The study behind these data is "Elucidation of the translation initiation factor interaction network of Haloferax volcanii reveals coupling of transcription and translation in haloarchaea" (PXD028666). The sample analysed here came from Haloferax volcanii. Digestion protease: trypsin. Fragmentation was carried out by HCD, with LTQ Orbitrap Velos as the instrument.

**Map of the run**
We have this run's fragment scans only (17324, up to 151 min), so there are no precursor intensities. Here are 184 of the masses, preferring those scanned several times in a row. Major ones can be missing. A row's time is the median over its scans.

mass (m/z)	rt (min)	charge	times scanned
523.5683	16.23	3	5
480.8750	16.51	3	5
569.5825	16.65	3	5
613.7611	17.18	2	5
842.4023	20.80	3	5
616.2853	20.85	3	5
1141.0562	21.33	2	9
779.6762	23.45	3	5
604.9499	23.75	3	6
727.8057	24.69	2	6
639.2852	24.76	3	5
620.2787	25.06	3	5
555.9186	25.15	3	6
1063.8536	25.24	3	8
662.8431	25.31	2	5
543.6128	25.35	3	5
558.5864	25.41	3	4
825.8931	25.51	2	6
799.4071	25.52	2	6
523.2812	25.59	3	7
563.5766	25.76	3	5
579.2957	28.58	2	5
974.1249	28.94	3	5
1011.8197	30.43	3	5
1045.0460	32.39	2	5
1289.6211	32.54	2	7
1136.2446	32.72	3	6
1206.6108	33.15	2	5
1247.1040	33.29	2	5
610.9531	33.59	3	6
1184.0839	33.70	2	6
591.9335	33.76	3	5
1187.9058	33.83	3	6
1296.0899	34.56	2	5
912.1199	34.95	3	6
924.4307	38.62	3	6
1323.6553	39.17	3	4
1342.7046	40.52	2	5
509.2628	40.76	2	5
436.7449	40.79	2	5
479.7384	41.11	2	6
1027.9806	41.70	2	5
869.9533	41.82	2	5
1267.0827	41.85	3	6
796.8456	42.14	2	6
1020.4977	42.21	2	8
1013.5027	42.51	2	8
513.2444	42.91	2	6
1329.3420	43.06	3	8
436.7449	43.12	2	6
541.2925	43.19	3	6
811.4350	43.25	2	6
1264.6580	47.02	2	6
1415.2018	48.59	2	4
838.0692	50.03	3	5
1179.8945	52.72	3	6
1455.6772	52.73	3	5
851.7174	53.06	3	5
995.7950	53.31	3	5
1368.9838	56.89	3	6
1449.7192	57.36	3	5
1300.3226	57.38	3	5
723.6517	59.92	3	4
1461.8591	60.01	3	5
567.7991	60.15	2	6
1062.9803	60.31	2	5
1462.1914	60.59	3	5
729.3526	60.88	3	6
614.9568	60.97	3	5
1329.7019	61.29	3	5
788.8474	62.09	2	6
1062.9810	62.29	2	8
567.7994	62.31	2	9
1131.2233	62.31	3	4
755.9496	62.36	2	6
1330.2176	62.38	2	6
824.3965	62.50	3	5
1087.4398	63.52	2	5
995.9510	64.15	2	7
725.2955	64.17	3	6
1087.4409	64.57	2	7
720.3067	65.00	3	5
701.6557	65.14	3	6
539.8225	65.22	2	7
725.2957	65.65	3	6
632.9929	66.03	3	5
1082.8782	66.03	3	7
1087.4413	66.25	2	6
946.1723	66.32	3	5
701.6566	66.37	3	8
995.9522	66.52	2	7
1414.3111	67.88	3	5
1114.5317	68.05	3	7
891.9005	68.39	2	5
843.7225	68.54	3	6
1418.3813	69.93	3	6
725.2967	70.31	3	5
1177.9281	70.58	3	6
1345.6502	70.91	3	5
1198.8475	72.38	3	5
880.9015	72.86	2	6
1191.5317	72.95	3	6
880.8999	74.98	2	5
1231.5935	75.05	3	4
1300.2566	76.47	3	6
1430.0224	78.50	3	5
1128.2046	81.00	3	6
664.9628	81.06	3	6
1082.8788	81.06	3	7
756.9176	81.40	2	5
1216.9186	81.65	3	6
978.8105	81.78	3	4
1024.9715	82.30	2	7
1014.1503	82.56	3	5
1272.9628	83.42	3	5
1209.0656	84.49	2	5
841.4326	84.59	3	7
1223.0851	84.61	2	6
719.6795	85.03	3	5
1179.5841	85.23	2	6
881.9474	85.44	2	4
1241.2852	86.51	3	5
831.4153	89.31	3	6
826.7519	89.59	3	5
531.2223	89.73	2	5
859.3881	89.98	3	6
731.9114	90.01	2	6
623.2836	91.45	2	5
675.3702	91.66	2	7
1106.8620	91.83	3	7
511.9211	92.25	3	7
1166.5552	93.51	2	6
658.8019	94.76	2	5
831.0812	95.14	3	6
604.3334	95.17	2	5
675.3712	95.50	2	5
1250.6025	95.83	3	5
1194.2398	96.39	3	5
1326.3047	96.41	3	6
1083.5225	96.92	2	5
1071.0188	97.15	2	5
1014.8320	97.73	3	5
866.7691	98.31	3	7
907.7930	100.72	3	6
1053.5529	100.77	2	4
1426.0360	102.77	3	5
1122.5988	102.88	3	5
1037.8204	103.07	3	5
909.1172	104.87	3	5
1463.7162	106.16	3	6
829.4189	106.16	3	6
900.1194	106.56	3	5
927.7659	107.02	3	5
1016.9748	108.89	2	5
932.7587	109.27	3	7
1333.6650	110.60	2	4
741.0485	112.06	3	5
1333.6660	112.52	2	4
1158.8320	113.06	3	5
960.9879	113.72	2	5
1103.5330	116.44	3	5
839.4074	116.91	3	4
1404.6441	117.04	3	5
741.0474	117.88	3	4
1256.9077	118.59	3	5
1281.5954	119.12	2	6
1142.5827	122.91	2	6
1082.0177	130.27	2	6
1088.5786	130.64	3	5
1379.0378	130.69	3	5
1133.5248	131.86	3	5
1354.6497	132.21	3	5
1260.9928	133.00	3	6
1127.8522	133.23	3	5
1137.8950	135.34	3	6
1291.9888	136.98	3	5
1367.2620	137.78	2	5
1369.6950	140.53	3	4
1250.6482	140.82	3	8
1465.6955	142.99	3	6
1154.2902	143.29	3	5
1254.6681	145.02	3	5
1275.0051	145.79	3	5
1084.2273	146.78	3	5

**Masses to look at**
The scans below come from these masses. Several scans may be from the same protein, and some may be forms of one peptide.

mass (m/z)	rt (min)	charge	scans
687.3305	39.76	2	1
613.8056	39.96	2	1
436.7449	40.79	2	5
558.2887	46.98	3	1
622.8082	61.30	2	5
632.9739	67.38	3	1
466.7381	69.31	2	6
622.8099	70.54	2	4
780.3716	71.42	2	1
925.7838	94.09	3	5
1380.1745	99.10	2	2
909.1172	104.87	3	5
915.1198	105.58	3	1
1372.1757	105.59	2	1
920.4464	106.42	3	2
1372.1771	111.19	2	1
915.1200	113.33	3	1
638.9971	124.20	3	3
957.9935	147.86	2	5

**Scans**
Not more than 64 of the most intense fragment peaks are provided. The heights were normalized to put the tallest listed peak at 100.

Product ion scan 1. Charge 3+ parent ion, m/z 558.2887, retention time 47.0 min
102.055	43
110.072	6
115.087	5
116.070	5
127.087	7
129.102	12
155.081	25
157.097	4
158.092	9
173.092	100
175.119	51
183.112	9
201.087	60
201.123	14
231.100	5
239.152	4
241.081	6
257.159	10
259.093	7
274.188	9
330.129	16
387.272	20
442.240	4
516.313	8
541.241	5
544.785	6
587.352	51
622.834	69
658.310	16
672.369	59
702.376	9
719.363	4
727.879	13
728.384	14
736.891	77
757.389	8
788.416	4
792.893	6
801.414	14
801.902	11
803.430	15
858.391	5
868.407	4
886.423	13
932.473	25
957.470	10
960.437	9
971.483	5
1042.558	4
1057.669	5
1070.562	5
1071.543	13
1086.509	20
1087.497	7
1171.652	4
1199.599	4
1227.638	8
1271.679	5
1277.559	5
Match: AEEVGVRETDAELVR
Chance of being right: 99%
Other contenders: none
Protein: NUDIX domain-containing protein (JK351_12485, A0A8T5C3S2)
Fragment matches:
102.055: Imm-E
129.102: VG-CO internal
157.097: VG internal
158.092: y1-NH3
173.092: a2
175.119: y1
201.087: b2
231.100: ET internal
241.081: EE-H2O internal
257.159: y2-NH3
259.093: EE internal
274.188: y2
330.129: b3
387.272: y3
442.240: GVRE internal
516.313: y4
544.785: y9++
587.352: y5
622.834: y11++
672.369: y12++
702.376: y6
727.879: y13-H2O++
728.384: y13-NH3++
736.891: y13++
792.893: y14-NH3++
801.414: y14++
803.430: y7
932.473: y8
971.483: b9
1070.562: y9-H2O
1071.543: y9-NH3
1086.509: b10
1227.638: y11-NH3

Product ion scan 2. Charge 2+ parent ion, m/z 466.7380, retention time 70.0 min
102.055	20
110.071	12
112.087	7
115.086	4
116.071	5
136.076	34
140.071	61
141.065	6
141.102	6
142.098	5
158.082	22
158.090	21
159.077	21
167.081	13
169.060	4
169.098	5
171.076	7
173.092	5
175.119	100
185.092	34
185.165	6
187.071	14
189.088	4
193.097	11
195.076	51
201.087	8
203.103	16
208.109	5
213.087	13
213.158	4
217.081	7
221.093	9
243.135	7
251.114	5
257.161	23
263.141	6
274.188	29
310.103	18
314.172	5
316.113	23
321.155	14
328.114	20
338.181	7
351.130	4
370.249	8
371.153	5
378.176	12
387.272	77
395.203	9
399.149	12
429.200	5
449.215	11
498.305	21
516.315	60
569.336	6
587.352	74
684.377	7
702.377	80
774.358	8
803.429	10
Compared with scan 1, the neutral mass is about 740.38 Da lighter. The peaks in common include that scan's y1, y2, y3, y4, y5, y6 and y7.
Match: ETDAELVR
Chance of being right: 99%
Other contenders: none
Protein: NUDIX domain-containing protein (JK351_12485, A0A8T5C3S2)
Fragment matches:
102.055: a1
112.087: Imm-R-NH3
158.090: y1-NH3
159.077: DA-CO internal
173.092: AE-CO internal
175.119: y1
185.165: LV-CO internal
187.071: DA internal
189.088: TD-CO internal
201.087: AE internal
203.103: a2
213.087: b2-H2O
213.158: LV internal
217.081: TD internal
243.135: EL internal
257.161: y2-NH3
274.188: y2
314.172: AEL internal
316.113: DAE internal
328.114: b3-H2O
370.249: y3-NH3
387.272: y3
399.149: b4-H2O
429.200: DAEL internal
498.305: y4-H2O
516.315: y4
569.336: y5-H2O
587.352: y5
702.377: y6
803.429: y7

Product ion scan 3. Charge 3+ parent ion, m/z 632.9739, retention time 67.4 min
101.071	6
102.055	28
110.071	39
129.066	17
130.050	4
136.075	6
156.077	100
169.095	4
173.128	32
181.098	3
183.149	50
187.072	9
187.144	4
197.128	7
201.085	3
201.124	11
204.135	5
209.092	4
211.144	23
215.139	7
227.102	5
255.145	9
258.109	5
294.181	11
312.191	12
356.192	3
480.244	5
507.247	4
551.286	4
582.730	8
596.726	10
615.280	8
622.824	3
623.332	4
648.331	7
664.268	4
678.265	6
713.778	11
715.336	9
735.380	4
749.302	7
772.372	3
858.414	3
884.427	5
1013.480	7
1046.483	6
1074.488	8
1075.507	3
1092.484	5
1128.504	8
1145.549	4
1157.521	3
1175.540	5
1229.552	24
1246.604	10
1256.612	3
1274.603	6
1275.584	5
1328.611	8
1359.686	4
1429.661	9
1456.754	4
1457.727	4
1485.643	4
Match: AGEPLTVTDEGREWTVH
Chance of being right: 99%
Other contenders: none
Protein: NUDIX domain-containing protein (JK351_12485, A0A8T5C3S2)
Fragment matches:
101.071: a2
102.055: Imm-E
110.071: Imm-H
129.066: b2
156.077: y1
173.128: TV-CO internal
183.149: PL-CO internal
187.072: GE internal
187.144: LT-CO internal
197.128: LT-H2O internal
201.124: TV internal
209.092: EP-H2O internal
211.144: PL internal
215.139: LT internal
227.102: EP internal
255.145: y2
258.109: b3
294.181: PLT-H2O internal
312.191: PLT internal
356.192: y3
507.247: y8++
551.286: b6-H2O
615.280: y10++
715.336: y12++
884.427: b9
1013.480: b10
1128.504: y9
1229.552: y10
1328.611: y11
1429.661: y12

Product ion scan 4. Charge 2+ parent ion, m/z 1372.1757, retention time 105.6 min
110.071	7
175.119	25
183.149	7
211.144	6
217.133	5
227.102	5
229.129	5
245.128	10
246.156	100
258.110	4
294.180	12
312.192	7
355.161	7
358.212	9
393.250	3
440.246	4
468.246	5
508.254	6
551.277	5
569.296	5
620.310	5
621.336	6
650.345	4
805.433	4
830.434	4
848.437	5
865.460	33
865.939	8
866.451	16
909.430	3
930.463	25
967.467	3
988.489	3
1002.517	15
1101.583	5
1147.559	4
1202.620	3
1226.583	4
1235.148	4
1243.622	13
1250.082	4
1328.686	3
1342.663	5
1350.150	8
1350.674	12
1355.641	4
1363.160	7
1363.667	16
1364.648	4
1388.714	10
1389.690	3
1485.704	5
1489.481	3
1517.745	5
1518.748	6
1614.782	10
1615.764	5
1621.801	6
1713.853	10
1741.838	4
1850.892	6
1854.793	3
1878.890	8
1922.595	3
Compared with scan 3, this peptide measures about 846.44 Da heavier. Shared peaks include that scan's b3. Shifted by that mass, divided by the ion's charge: that scan's y1 to 1002.517 (y8 here), y2 to 1101.583 (y9 here), y3 to 1202.620 (y10 here), y8++ to 930.463 (y15++ here).
Match: AGEPLTVTDEGREWTVHPFLFDAR
Chance of being right: 99%
Other contenders: none
Protein: NUDIX domain-containing protein (JK351_12485, A0A8T5C3S2)
Fragment matches:
110.071: Imm-H
175.119: y1
183.149: PL-CO internal
211.144: PL internal
217.133: PF-CO internal
227.102: EP internal
229.129: y2-NH3
245.128: PF internal
246.156: y2
258.110: b3
294.180: PLT-H2O internal
312.192: PLT internal
355.161: b4
358.212: PFL internal
468.246: b5
508.254: y4
551.277: b6-H2O
569.296: b6
620.310: PFLFD internal
621.336: y5
650.345: b7-H2O
848.437: y7-NH3
865.460: y7
865.939: y14++
930.463: y15++
988.489: b18++
1002.517: y8
1101.583: y9
1202.620: y10
1226.583: b12
1243.622: y21++
1355.641: b13
1363.160: parent-H2O++
1363.667: parent-NH3++
1388.714: y11
1517.745: y12
1518.748: y12 isotope
1713.853: y14-NH3
1741.838: b16
1850.892: a17
1878.890: b17

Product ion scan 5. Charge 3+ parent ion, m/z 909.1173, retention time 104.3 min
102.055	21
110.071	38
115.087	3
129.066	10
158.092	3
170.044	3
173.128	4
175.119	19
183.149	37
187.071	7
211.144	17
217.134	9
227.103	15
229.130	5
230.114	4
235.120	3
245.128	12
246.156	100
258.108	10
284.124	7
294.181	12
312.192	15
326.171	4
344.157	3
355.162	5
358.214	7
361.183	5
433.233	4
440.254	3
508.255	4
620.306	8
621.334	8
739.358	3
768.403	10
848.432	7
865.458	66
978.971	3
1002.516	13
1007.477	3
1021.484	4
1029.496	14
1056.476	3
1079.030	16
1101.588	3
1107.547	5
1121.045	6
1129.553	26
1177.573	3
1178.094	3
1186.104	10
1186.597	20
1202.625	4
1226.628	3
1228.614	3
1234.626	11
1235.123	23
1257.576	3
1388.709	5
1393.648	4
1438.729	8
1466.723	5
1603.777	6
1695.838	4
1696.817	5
Match: AGEPLTVTD(-h2o)EGREWTVHPFLFDAR
Chance of being right: 40%
Other contenders: AGEPLTVTDEGRE(-h2o)WTVHPFLFDAR 30%; AGEPLTVTDE(-h2o)GREWTVHPFLFDAR 15%
Protein: NUDIX domain-containing protein (JK351_12485, A0A8T5C3S2)
Fragment matches for the first candidate:
102.055: Imm-E
110.071: Imm-H
129.066: b2
158.092: y1-NH3
175.119: y1
183.149: PL-CO internal
187.071: GE internal
211.144: PL internal
217.134: PF-CO internal
227.103: EP internal
229.130: y2-NH3
230.114: a3
235.120: HP internal
245.128: PF internal
246.156: y2
258.108: b3
284.124: GEP internal
294.181: PLT-H2O internal
312.192: PLT internal
344.157: y3-NH3
355.162: b4
358.214: PFL internal
361.183: y3
433.233: y7++
508.255: y4
620.306: PFLFD internal
621.334: y5
768.403: y6
848.432: y7-NH3
865.458: y7
978.971: y16++
1002.516: y8
1029.496: y17++
1079.030: y18++
1101.588: y9
1121.045: y19-NH3++
1129.553: y19++
1177.573: y20-NH3++
1186.104: y20++
1186.597: y20++ isotope
1202.625: y10
1234.626: y21++
1235.123: y21++ isotope
1388.709: y11

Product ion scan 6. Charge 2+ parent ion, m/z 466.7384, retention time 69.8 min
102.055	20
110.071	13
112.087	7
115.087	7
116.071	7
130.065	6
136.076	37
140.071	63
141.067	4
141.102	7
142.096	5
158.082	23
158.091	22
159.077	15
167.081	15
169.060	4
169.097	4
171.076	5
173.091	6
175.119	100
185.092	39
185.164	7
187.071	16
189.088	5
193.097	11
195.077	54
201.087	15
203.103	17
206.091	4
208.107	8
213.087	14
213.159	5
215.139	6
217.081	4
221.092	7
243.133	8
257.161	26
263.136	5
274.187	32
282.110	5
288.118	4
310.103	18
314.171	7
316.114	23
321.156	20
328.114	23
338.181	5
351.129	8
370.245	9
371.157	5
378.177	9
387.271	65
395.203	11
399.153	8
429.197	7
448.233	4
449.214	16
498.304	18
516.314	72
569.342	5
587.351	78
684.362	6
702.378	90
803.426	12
The same precursor as scan 2 and at about the same time. Shared peaks include that scan's y1, y2, y3, y4, y5, y6 and y7.
Match: ETDAELVR
Chance of being right: 99%
Other contenders: none
Protein: NUDIX domain-containing protein (JK351_12485, A0A8T5C3S2)
Fragment matches:
102.055: a1
112.087: Imm-R-NH3
158.091: y1-NH3
159.077: DA-CO internal
173.091: AE-CO internal
175.119: y1
185.164: LV-CO internal
187.071: DA internal
189.088: TD-CO internal
201.087: AE internal
203.103: a2
213.087: b2-H2O
213.159: LV internal
215.139: EL-CO internal
217.081: TD internal
243.133: EL internal
257.161: y2-NH3
274.187: y2
288.118: TDA internal
314.171: AEL internal
316.114: DAE internal
328.114: b3-H2O
370.245: y3-NH3
387.271: y3
399.153: b4-H2O
429.197: DAEL internal
498.304: y4-H2O
516.314: y4
569.342: y5-H2O
587.351: y5
684.362: y6-H2O
702.378: y6
803.426: y7

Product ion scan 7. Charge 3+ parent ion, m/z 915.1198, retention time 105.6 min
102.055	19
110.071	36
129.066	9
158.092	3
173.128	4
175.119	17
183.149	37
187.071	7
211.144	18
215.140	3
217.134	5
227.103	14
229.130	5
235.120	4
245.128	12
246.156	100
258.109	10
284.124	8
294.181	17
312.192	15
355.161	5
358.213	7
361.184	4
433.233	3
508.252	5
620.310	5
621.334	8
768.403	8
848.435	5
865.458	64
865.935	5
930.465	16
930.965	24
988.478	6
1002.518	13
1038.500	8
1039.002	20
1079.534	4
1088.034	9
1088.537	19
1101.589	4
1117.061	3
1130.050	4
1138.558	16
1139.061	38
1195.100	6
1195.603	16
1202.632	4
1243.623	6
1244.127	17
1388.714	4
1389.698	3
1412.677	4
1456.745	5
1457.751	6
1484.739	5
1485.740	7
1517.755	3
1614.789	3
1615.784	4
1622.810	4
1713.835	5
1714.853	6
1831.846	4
Same neutral mass as scan 4, in a different charge state and at about the same time. Shared peaks include scan 4's y8, y9, y10, y11, y12, y14++, y15++ and y21++.
Match: AGEPLTVTDEGREWTVHPFLFDAR
Chance of being right: 99%
Other contenders: none
Protein: NUDIX domain-containing protein (JK351_12485, A0A8T5C3S2)
Fragment matches:
102.055: Imm-E
110.071: Imm-H
129.066: b2
158.092: y1-NH3
175.119: y1
183.149: PL-CO internal
187.071: GE internal
211.144: PL internal
215.140: LT internal
217.134: PF-CO internal
227.103: EP internal
229.130: y2-NH3
235.120: HP internal
245.128: PF internal
246.156: y2
258.109: b3
284.124: GEP internal
294.181: PLT-H2O internal
312.192: PLT internal
355.161: b4
358.213: PFL internal
361.184: y3
433.233: y7++
508.252: y4
620.310: PFLFD internal
621.334: y5
768.403: y6
848.435: y7-NH3
865.458: y7
865.935: y14++
930.465: y15++
930.965: y15++ isotope
988.478: b18++
1002.518: y8
1038.500: y17++
1088.034: y18++
1088.537: y18++ isotope
1101.589: y9
1130.050: y19-NH3++
1138.558: y19++
1139.061: y19++ isotope
1195.100: y20++
1195.603: y20++ isotope
1202.632: y10
1243.623: y21++
1244.127: y21++ isotope
1388.714: y11
1517.755: y12

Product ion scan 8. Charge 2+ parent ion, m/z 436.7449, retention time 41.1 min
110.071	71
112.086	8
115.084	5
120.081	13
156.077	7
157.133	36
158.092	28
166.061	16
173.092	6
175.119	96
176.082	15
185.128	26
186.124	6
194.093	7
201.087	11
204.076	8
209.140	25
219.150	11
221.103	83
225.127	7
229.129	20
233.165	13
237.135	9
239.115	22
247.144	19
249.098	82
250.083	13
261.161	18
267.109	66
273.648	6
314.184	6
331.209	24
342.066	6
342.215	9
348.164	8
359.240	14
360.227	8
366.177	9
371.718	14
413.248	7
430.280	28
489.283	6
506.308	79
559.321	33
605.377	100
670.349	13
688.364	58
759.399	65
Match: LAEEVGVR
Chance of being right: 99%
Other contenders: none
Protein: NUDIX domain-containing protein (JK351_12485, A0A8T5C3S2)
Fragment matches:
112.086: Imm-R-NH3
157.133: a2
158.092: y1-NH3
175.119: y1
185.128: b2
314.184: y3-NH3
331.209: y3
413.248: y4-NH3
430.280: y4
559.321: y5
670.349: y6-H2O
688.364: y6
759.399: y7
Probable co-eluting peptide: EHVFLAR (2+), giving b2 267.109, y3 359.240, b3 366.177, y4 506.308, y5 605.377

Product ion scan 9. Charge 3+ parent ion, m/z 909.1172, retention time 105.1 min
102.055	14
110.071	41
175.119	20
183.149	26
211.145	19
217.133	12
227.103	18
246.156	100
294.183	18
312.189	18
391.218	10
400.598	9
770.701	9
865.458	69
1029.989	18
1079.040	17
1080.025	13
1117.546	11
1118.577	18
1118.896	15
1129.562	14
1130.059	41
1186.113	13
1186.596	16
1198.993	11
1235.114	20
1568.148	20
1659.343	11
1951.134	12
Match: AGEPLTVTD(-h2o)EGREWTVHPFLFDAR
Chance of being right: 15%
Other contenders: AGEPLTVT(-h2o)DEGREWTVHPFLFDAR 5%; AGEPLTVTDEGREWT(-h2o)VHPFLFDAR 5%; AGEPLTVTDEGRE(-h2o)WTVHPFLFDAR 5%
Protein: NUDIX domain-containing protein (JK351_12485, A0A8T5C3S2), if the peptide is right
Fragment matches for the first candidate:
102.055: Imm-E
110.071: Imm-H
175.119: y1
183.149: PL-CO internal
211.145: PL internal
227.103: EP internal
246.156: y2
865.458: y7
1079.040: y18++
1129.562: y19++
1186.113: y20++

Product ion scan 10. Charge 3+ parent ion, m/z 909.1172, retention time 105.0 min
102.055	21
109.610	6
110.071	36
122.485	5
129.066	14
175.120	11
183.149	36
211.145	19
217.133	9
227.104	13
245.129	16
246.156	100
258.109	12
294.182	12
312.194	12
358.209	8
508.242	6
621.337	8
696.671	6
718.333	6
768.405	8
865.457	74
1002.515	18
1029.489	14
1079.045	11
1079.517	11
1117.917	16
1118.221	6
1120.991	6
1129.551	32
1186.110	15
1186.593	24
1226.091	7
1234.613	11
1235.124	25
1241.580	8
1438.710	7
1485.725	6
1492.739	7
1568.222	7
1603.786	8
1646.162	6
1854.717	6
Match: AGEPLTVTD(-h2o)EGREWTVHPFLFDAR
Chance of being right: 35%
Other contenders: AGEPLTVT(-h2o)DEGREWTVHPFLFDAR 15%; AGEPLTVTDEGREWT(-h2o)VHPFLFDAR 15%; AGEPLTVTDEGRE(-h2o)WTVHPFLFDAR 10%
Protein: NUDIX domain-containing protein (JK351_12485, A0A8T5C3S2), if the peptide is right
Fragment matches for the first candidate:
102.055: Imm-E
110.071: Imm-H
129.066: b2
175.120: y1
183.149: PL-CO internal
211.145: PL internal
217.133: PF-CO internal
227.104: EP internal
245.129: PF internal
246.156: y2
258.109: b3
294.182: PLT-H2O internal
312.194: PLT internal
621.337: y5
768.405: y6
865.457: y7
1002.515: y8
1029.489: y17++
1129.551: y19++
1186.110: y20++
1234.613: y21++
1235.124: y21++ isotope

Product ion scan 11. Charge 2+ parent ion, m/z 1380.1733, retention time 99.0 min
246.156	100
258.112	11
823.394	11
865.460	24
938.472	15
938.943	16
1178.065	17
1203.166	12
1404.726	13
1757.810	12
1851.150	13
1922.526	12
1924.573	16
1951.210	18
Match: AGEPLTVTDEGREW(ox)TVHPFLFDAR
Chance of being right: 35%
Other contenders: none
Protein: NUDIX domain-containing protein (JK351_12485, A0A8T5C3S2), if the peptide is right
Fragment matches:
246.156: y2
258.112: b3
865.460: y7
938.472: y15++
938.943: b17-H2O++
1404.726: y11
1757.810: b16

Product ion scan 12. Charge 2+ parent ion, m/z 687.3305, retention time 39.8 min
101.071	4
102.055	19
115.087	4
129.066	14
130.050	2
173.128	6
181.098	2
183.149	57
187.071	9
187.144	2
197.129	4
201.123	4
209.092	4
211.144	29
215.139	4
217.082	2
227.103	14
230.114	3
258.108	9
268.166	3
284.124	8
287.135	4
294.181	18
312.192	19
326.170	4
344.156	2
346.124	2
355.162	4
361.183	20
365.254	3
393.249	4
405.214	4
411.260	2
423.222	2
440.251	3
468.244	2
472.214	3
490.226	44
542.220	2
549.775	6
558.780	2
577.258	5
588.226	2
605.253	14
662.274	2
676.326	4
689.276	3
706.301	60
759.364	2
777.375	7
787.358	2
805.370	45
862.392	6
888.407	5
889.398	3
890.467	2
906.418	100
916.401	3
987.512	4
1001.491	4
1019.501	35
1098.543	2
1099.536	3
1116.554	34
Compared with scan 3, the neutral mass is about 523.25 Da lighter. Recurring here: that scan's b2 and b3. Shifted by that mass: scan 3's y9 to 605.253 (y5 here), y10 to 706.301 (y6 here), y11 to 805.370 (y7 here), y12 to 906.418 (y8 here).
Match: AGEPLTVTDEGRE
Chance of being right: 99%
Other contenders: none
Protein: NUDIX domain-containing protein (JK351_12485, A0A8T5C3S2)
Fragment matches:
101.071: a2
102.055: Imm-E
129.066: b2
130.050: y1-H2O
173.128: TV-CO internal
183.149: PL-CO internal
187.071: GE internal
187.144: LT-CO internal
197.129: LT-H2O internal
201.123: TV internal
209.092: EP-H2O internal
211.144: PL internal
215.139: LT internal
217.082: TD internal
227.103: EP internal
230.114: a3
258.108: b3
284.124: GEP internal
287.135: y2-NH3
294.181: PLT-H2O internal
312.192: PLT internal
344.156: y3-NH3
346.124: TDE internal
355.162: b4
361.183: y3
411.260: PLTV internal
440.251: a5
468.244: b5
472.214: y4-H2O
490.226: y4
549.775: y10-H2O++
558.780: y10++
588.226: y5-NH3
605.253: y5
689.276: y6-NH3
706.301: y6
787.358: y7-H2O
805.370: y7
888.407: y8-H2O
889.398: y8-NH3
906.418: y8
1001.491: y9-H2O
1019.501: y9
1098.543: y10-H2O
1099.536: y10-NH3
1116.554: y10

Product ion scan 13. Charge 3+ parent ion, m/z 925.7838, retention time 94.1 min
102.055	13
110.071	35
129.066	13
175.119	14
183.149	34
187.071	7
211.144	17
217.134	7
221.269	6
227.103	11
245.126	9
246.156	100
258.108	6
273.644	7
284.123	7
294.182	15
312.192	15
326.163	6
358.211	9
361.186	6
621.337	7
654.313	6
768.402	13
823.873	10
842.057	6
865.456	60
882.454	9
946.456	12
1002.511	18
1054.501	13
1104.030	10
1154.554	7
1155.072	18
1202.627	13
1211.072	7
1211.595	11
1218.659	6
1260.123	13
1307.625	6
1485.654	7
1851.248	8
Relative to scan 7, this peptide measures about 31.99 Da heavier. The peaks in common include scan 7's y1, y2, y3, y5, y6, y7, y8 and y10. Shifted by that mass, divided by the ion's charge: that scan's y15++ to 946.456, y17++ to 1054.501, y18++ to 1104.030, y19++ to 1154.554.
Match: AGEPLTVTDEGREW(diox)TVHPFLFDAR
Chance of being right: 85%
Other contenders: none
Protein: NUDIX domain-containing protein (JK351_12485, A0A8T5C3S2)
Fragment matches:
102.055: Imm-E
110.071: Imm-H
129.066: b2
175.119: y1
183.149: PL-CO internal
187.071: GE internal
211.144: PL internal
217.134: PF-CO internal
227.103: EP internal
245.126: PF internal
246.156: y2
258.108: b3
284.123: GEP internal
294.182: PLT-H2O internal
312.192: PLT internal
358.211: PFL internal
361.186: y3
621.337: y5
768.402: y6
865.456: y7
946.456: y15++
1002.511: y8
1054.501: y17++
1104.030: y18++
1154.554: y19++
1202.627: y10

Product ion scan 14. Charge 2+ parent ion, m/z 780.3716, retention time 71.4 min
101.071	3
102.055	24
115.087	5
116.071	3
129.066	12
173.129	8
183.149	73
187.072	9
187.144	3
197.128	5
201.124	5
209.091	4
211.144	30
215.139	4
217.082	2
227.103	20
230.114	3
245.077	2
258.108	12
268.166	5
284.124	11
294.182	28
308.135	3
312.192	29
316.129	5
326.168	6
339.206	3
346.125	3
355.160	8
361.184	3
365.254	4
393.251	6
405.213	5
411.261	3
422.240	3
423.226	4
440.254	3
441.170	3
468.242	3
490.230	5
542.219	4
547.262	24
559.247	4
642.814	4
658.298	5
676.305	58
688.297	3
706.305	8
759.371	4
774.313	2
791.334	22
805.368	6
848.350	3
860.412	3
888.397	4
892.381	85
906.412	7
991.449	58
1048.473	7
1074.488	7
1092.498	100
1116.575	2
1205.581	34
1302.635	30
Against scan 12, the neutral mass is about 186.08 Da heavier. The peaks in common include that scan's b2, b3, b4 and b5. Shifted by that mass: scan 12's y3 to 547.262 (y4 here), y4 to 676.305 (y5 here), y5 to 791.334 (y6 here), y6 to 892.381 (y7 here), y7 to 991.449 (y8 here).
Match: AGEPLTVTDEGREW
Chance of being right: 99%
Other contenders: none
Protein: NUDIX domain-containing protein (JK351_12485, A0A8T5C3S2)
Fragment matches:
101.071: a2
102.055: Imm-E
129.066: b2
173.129: TV-CO internal
183.149: PL-CO internal
187.072: GE internal
187.144: LT-CO internal
197.128: LT-H2O internal
201.124: TV internal
209.091: EP-H2O internal
211.144: PL internal
215.139: LT internal
217.082: TD internal
227.103: EP internal
230.114: a3
245.077: DE internal
258.108: b3
284.124: GEP internal
294.182: PLT-H2O internal
312.192: PLT internal
316.129: y2-H2O
346.125: TDE internal
355.160: b4
411.261: PLTV internal
468.242: b5
547.262: y4
642.814: y11-H2O++
658.298: y5-H2O
676.305: y5
774.313: y6-NH3
791.334: y6
892.381: y7
991.449: y8
1074.488: y9-H2O
1092.498: y9
1205.581: y10
1302.635: y11

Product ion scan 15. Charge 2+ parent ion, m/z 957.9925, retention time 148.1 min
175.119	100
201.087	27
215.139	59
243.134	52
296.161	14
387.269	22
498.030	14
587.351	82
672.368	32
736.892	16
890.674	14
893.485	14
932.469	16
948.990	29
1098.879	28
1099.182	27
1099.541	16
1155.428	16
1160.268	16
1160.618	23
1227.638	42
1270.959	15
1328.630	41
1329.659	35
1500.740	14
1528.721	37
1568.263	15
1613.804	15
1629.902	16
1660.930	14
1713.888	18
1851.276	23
Against scan 1, this peptide measures about 242.13 Da heavier. Shared peaks include that scan's y1, y3, y5, y8, y12++ and y13++. Shifted by that mass: that scan's b10 to 1328.630 (b12 here).
Match: ELAEEVGVRETDAELVR
Chance of being right: 99%
Other contenders: none
Protein: NUDIX domain-containing protein (JK351_12485, A0A8T5C3S2)
Fragment matches:
175.119: y1
201.087: AE internal
215.139: a2
243.134: b2
296.161: b3-H2O
387.269: y3
587.351: y5
672.368: y12++
736.892: y13++
932.469: y8
948.990: parent-H2O++
1227.638: y11-NH3
1328.630: b12
1528.721: b14

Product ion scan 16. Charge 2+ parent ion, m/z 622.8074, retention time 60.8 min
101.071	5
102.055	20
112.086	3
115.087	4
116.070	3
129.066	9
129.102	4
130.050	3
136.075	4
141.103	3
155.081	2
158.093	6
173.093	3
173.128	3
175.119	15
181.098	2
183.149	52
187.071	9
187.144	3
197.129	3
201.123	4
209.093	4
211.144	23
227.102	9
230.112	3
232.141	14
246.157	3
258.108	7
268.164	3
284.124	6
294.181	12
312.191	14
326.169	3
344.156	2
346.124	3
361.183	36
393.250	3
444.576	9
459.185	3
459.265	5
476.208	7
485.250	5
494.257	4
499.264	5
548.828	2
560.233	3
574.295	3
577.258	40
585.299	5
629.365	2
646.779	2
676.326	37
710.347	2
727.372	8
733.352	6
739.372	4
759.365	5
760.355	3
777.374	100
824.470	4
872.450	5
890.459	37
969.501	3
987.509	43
Relative to scan 12, the neutral mass is about 129.05 Da lighter. Recurring here: scan 12's b2 and b3. Moved by the same mass: scan 12's y3 to 232.141 (y2 here), y4 to 361.183 (y3 here), y5 to 476.208 (y4 here), y6 to 577.258 (y5 here), y7 to 676.326 (y6 here).
Match: AGEPLTVTDEGR
Chance of being right: 99%
Other contenders: none
Protein: NUDIX domain-containing protein (JK351_12485, A0A8T5C3S2)
Fragment matches:
101.071: a2
102.055: Imm-E
112.086: Imm-R-NH3
129.066: b2
158.093: y1-NH3
173.128: TV-CO internal
175.119: y1
183.149: PL-CO internal
187.071: GE internal
201.123: TV internal
209.093: EP-H2O internal
211.144: PL internal
227.102: EP internal
230.112: a3
232.141: y2
258.108: b3
284.124: GEP internal
294.181: PLT-H2O internal
312.191: PLT internal
344.156: y3-NH3
346.124: TDE internal
361.183: y3
459.185: y4-NH3
476.208: y4
485.250: y9-H2O++
494.257: y9++
560.233: y5-NH3
577.258: y5
676.326: y6
759.365: y7-H2O
777.374: y7
872.450: y8-H2O
890.459: y8
969.501: y9-H2O
987.509: y9

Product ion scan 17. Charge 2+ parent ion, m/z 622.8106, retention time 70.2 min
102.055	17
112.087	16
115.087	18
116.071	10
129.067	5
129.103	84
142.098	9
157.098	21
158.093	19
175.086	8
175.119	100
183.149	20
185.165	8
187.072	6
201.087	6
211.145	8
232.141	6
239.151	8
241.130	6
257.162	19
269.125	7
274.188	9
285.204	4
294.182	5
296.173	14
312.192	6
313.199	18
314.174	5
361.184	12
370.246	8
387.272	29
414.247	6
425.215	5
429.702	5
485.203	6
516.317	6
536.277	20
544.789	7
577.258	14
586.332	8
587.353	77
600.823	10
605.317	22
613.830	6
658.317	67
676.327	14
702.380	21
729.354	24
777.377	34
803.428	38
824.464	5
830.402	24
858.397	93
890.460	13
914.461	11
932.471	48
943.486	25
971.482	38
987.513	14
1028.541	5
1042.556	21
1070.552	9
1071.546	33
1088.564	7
Same precursor as scan 16, but 9 min later. Shared peaks include scan 16's y1, y2, y3, y5, y6, y7, y8 and y9.
Match: AGEPLTVTDEGR
Chance of being right: 99%
Other contenders: none
Protein: NUDIX domain-containing protein (JK351_12485, A0A8T5C3S2)
Fragment matches:
102.055: Imm-E
112.087: Imm-R-NH3
129.067: b2
158.093: y1-NH3
175.119: y1
232.141: y2
294.182: PLT-H2O internal
312.192: PLT internal
361.184: y3
577.258: y5
658.317: y6-H2O
676.327: y6
777.377: y7
890.460: y8
987.513: y9

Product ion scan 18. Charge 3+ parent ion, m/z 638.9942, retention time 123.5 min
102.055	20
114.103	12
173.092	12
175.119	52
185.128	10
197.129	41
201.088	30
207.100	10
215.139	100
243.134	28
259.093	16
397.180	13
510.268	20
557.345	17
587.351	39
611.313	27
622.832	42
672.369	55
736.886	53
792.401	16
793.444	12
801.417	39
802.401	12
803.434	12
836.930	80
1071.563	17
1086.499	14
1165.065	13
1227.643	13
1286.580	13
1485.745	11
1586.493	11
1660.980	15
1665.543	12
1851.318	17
Same neutral mass as scan 15, in a different charge state, but 25 min earlier. Shared peaks include scan 15's b2, y1, y5, y12++ and y13++.
Match: ELAEEVGVRETDAELVR
Chance of being right: 99%
Other contenders: none
Protein: NUDIX domain-containing protein (JK351_12485, A0A8T5C3S2)
Fragment matches:
102.055: a1
173.092: AE-CO internal
175.119: y1
185.128: LA internal
201.088: AE internal
215.139: a2
243.134: b2
259.093: EE internal
587.351: y5
622.832: y11++
672.369: y12++
736.886: y13++
792.401: y14-H2O++
801.417: y14++
803.434: y7
836.930: y15++
1227.643: y11-NH3

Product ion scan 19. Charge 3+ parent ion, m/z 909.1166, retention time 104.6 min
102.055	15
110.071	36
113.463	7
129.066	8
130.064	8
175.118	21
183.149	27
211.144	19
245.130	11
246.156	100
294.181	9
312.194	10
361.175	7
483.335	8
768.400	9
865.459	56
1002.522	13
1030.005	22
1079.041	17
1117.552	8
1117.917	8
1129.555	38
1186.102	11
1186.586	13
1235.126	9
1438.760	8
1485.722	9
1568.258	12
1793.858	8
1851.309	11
Match: AGEPLTVTD(-h2o)EGREWTVHPFLFDAR
Chance of being right: 15%
Other contenders: AGEPLTVT(-h2o)DEGREWTVHPFLFDAR 5%; AGEPLTVTDEGREWT(-h2o)VHPFLFDAR 5%; AGEPLTVTDEGRE(-h2o)WTVHPFLFDAR 5%
Protein: NUDIX domain-containing protein (JK351_12485, A0A8T5C3S2), if the peptide is right
Fragment matches for the first candidate:
102.055: Imm-E
110.071: Imm-H
129.066: b2
175.118: y1
183.149: PL-CO internal
211.144: PL internal
245.130: PF internal
246.156: y2
294.181: PLT-H2O internal
312.194: PLT internal
768.400: y6
865.459: y7
1002.522: y8
1079.041: y18++
1129.555: y19++
1186.102: y20++

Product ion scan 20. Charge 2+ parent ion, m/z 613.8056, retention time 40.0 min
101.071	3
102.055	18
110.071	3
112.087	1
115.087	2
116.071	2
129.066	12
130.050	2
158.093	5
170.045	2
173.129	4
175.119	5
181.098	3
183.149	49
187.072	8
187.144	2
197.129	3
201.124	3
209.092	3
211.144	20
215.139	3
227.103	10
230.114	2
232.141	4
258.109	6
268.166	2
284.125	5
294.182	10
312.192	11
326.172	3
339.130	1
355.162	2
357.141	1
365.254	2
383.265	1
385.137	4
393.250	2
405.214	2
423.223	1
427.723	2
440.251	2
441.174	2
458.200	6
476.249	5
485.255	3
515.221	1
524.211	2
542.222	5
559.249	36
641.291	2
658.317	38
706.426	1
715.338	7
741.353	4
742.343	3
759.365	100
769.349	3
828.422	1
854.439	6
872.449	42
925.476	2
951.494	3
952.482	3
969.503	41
Relative to scan 16, this peptide measures about 18.00 Da lighter. Shared peaks include scan 16's b2, b3, y1 and y2. Moved by the same mass: scan 16's y4 to 458.200, y5 to 559.249, y6 to 658.317, y7 to 759.365, y8 to 872.449.
Match: AGEPLTVTD(-h2o)EGR
Chance of being right: 65%
Other contenders: AGEPLTVTDE(-h2o)GR 20%
Protein: NUDIX domain-containing protein (JK351_12485, A0A8T5C3S2)
Fragment matches for the first candidate:
101.071: a2
102.055: Imm-E
112.087: Imm-R-NH3
129.066: b2
158.093: y1-NH3
173.129: TV-CO internal
175.119: y1
183.149: PL-CO internal
187.072: GE internal
187.144: LT-CO internal
197.129: LT-H2O internal
201.124: TV internal
209.092: EP-H2O internal
211.144: PL internal
215.139: LT internal
227.103: EP internal
230.114: a3
232.141: y2
258.109: b3
284.125: GEP internal
294.182: PLT-H2O internal
312.192: PLT internal
355.162: b4
385.137: TD(-h2o)EG internal
427.723: y8-H2O++
441.174: y4-NH3
458.200: y4
476.249: y9-H2O++
485.255: y9++
542.222: y5-NH3
559.249: y5
641.291: y6-NH3
658.317: y6
741.353: y7-H2O
742.343: y7-NH3
759.365: y7
854.439: y8-H2O
872.449: y8
951.494: y9-H2O
952.482: y9-NH3
969.503: y9

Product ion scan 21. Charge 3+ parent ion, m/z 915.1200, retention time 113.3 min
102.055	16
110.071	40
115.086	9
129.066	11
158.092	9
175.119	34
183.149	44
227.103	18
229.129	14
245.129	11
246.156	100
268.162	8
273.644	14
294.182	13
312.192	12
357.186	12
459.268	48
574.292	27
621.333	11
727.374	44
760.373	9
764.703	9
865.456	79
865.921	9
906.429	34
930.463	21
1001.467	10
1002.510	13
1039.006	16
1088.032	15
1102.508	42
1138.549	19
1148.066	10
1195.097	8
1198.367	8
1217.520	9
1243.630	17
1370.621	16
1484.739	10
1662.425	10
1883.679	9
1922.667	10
Same precursor as scan 7, but 8 min later. Recurring here: that scan's y5, y7, y8, y15++, y18++, y19++, y20++ and y21++.
Match: AGEPLTVTDEGREWTVHPFLFDAR
Chance of being right: 90%
Other contenders: none
Protein: NUDIX domain-containing protein (JK351_12485, A0A8T5C3S2)
Fragment matches:
102.055: Imm-E
110.071: Imm-H
129.066: b2
158.092: y1-NH3
175.119: y1
227.103: EP internal
229.129: y2-NH3
245.129: PF internal
246.156: y2
294.182: PLT-H2O internal
312.192: PLT internal
621.333: y5
865.456: y7
930.463: y15++
1002.510: y8
1088.032: y18++
1138.549: y19++
1195.097: y20++
1243.630: y21++

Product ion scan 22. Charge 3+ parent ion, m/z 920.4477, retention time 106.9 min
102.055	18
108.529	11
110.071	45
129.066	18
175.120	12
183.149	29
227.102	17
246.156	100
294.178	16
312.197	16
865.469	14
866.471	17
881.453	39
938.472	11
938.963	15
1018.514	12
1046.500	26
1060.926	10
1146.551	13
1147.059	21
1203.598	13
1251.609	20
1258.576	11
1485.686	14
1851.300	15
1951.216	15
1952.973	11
Match: AGEPLTVTDEGREWTVHP(ox)FLFDAR
Chance of being right: 35%
Other contenders: none
Protein: NUDIX domain-containing protein (JK351_12485, A0A8T5C3S2), if the peptide is right
Fragment matches:
102.055: Imm-E
110.071: Imm-H
129.066: b2
175.120: y1
227.102: EP internal
246.156: y2
881.453: y7
938.472: y15++
1018.514: y8
1046.500: y17++
1146.551: y19++
1147.059: y19++ isotope
1251.609: y21++

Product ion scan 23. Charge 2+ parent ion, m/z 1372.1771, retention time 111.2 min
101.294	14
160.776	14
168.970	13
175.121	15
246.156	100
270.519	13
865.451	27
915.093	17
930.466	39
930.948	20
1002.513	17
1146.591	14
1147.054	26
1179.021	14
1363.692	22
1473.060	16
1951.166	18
The same neutral mass as scan 21, in a different charge state, but 2 min earlier. Shared peaks include scan 21's y1, y2, y7, y8 and y15++.
Match: AGEPLTVTDEGREWTVHPFLFDAR
Chance of being right: 60%
Other contenders: none
Protein: NUDIX domain-containing protein (JK351_12485, A0A8T5C3S2), if the peptide is right
Fragment matches:
175.121: y1
246.156: y2
865.451: y7
930.466: y15++
930.948: b17-H2O++
1002.513: y8

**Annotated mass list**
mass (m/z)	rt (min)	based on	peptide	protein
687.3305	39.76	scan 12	AGEPLTVTDEGRE	NUDIX domain-containing protein (A0A8T5C3S2)
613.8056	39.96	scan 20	AGEPLTVTD(-h2o)EGR (site uncertain)	NUDIX domain-containing protein (A0A8T5C3S2)
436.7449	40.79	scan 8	LAEEVGVR	NUDIX domain-containing protein (A0A8T5C3S2)
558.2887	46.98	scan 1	AEEVGVRETDAELVR	NUDIX domain-containing protein (A0A8T5C3S2)
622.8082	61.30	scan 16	AGEPLTVTDEGR	NUDIX domain-containing protein (A0A8T5C3S2)
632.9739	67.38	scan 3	AGEPLTVTDEGREWTVH	NUDIX domain-containing protein (A0A8T5C3S2)
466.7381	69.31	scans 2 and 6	ETDAELVR	NUDIX domain-containing protein (A0A8T5C3S2)
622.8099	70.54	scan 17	AGEPLTVTDEGR	NUDIX domain-containing protein (A0A8T5C3S2)
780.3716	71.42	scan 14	AGEPLTVTDEGREW	NUDIX domain-containing protein (A0A8T5C3S2)
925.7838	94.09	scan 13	AGEPLTVTDEGREW(diox)TVHPFLFDAR	NUDIX domain-containing protein (A0A8T5C3S2)
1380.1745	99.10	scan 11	AGEPLTVTDEGREW(ox)TVHPFLFDAR (only a guess)	NUDIX domain-containing protein (A0A8T5C3S2), if the peptide is right
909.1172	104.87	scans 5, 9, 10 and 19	AGEPLTVTD(-h2o)EGREWTVHPFLFDAR (site uncertain)	NUDIX domain-containing protein (A0A8T5C3S2)
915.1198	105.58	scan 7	AGEPLTVTDEGREWTVHPFLFDAR	NUDIX domain-containing protein (A0A8T5C3S2)
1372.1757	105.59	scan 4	AGEPLTVTDEGREWTVHPFLFDAR	NUDIX domain-containing protein (A0A8T5C3S2)
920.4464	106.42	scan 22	AGEPLTVTDEGREWTVHP(ox)FLFDAR (only a guess)	NUDIX domain-containing protein (A0A8T5C3S2), if the peptide is right
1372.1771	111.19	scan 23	AGEPLTVTDEGREWTVHPFLFDAR (uncertain)	NUDIX domain-containing protein (A0A8T5C3S2), if the peptide is right
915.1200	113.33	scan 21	AGEPLTVTDEGREWTVHPFLFDAR	NUDIX domain-containing protein (A0A8T5C3S2)
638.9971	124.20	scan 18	ELAEEVGVRETDAELVR	NUDIX domain-containing protein (A0A8T5C3S2)
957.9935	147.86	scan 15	ELAEEVGVRETDAELVR	NUDIX domain-containing protein (A0A8T5C3S2)

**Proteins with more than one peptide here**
- Scans 1, 2, 3, 4, 5, 6, 7, 8, 12, 13, 14, 15, 16, 17, 18, 20 and 21: 9 peptides of NUDIX domain-containing protein (JK351_12485, A0A8T5C3S2). These scans cover residues 52-92 of its 413 residues. Scans 9, 10, 11, 19, 22 and 23 may belong here too.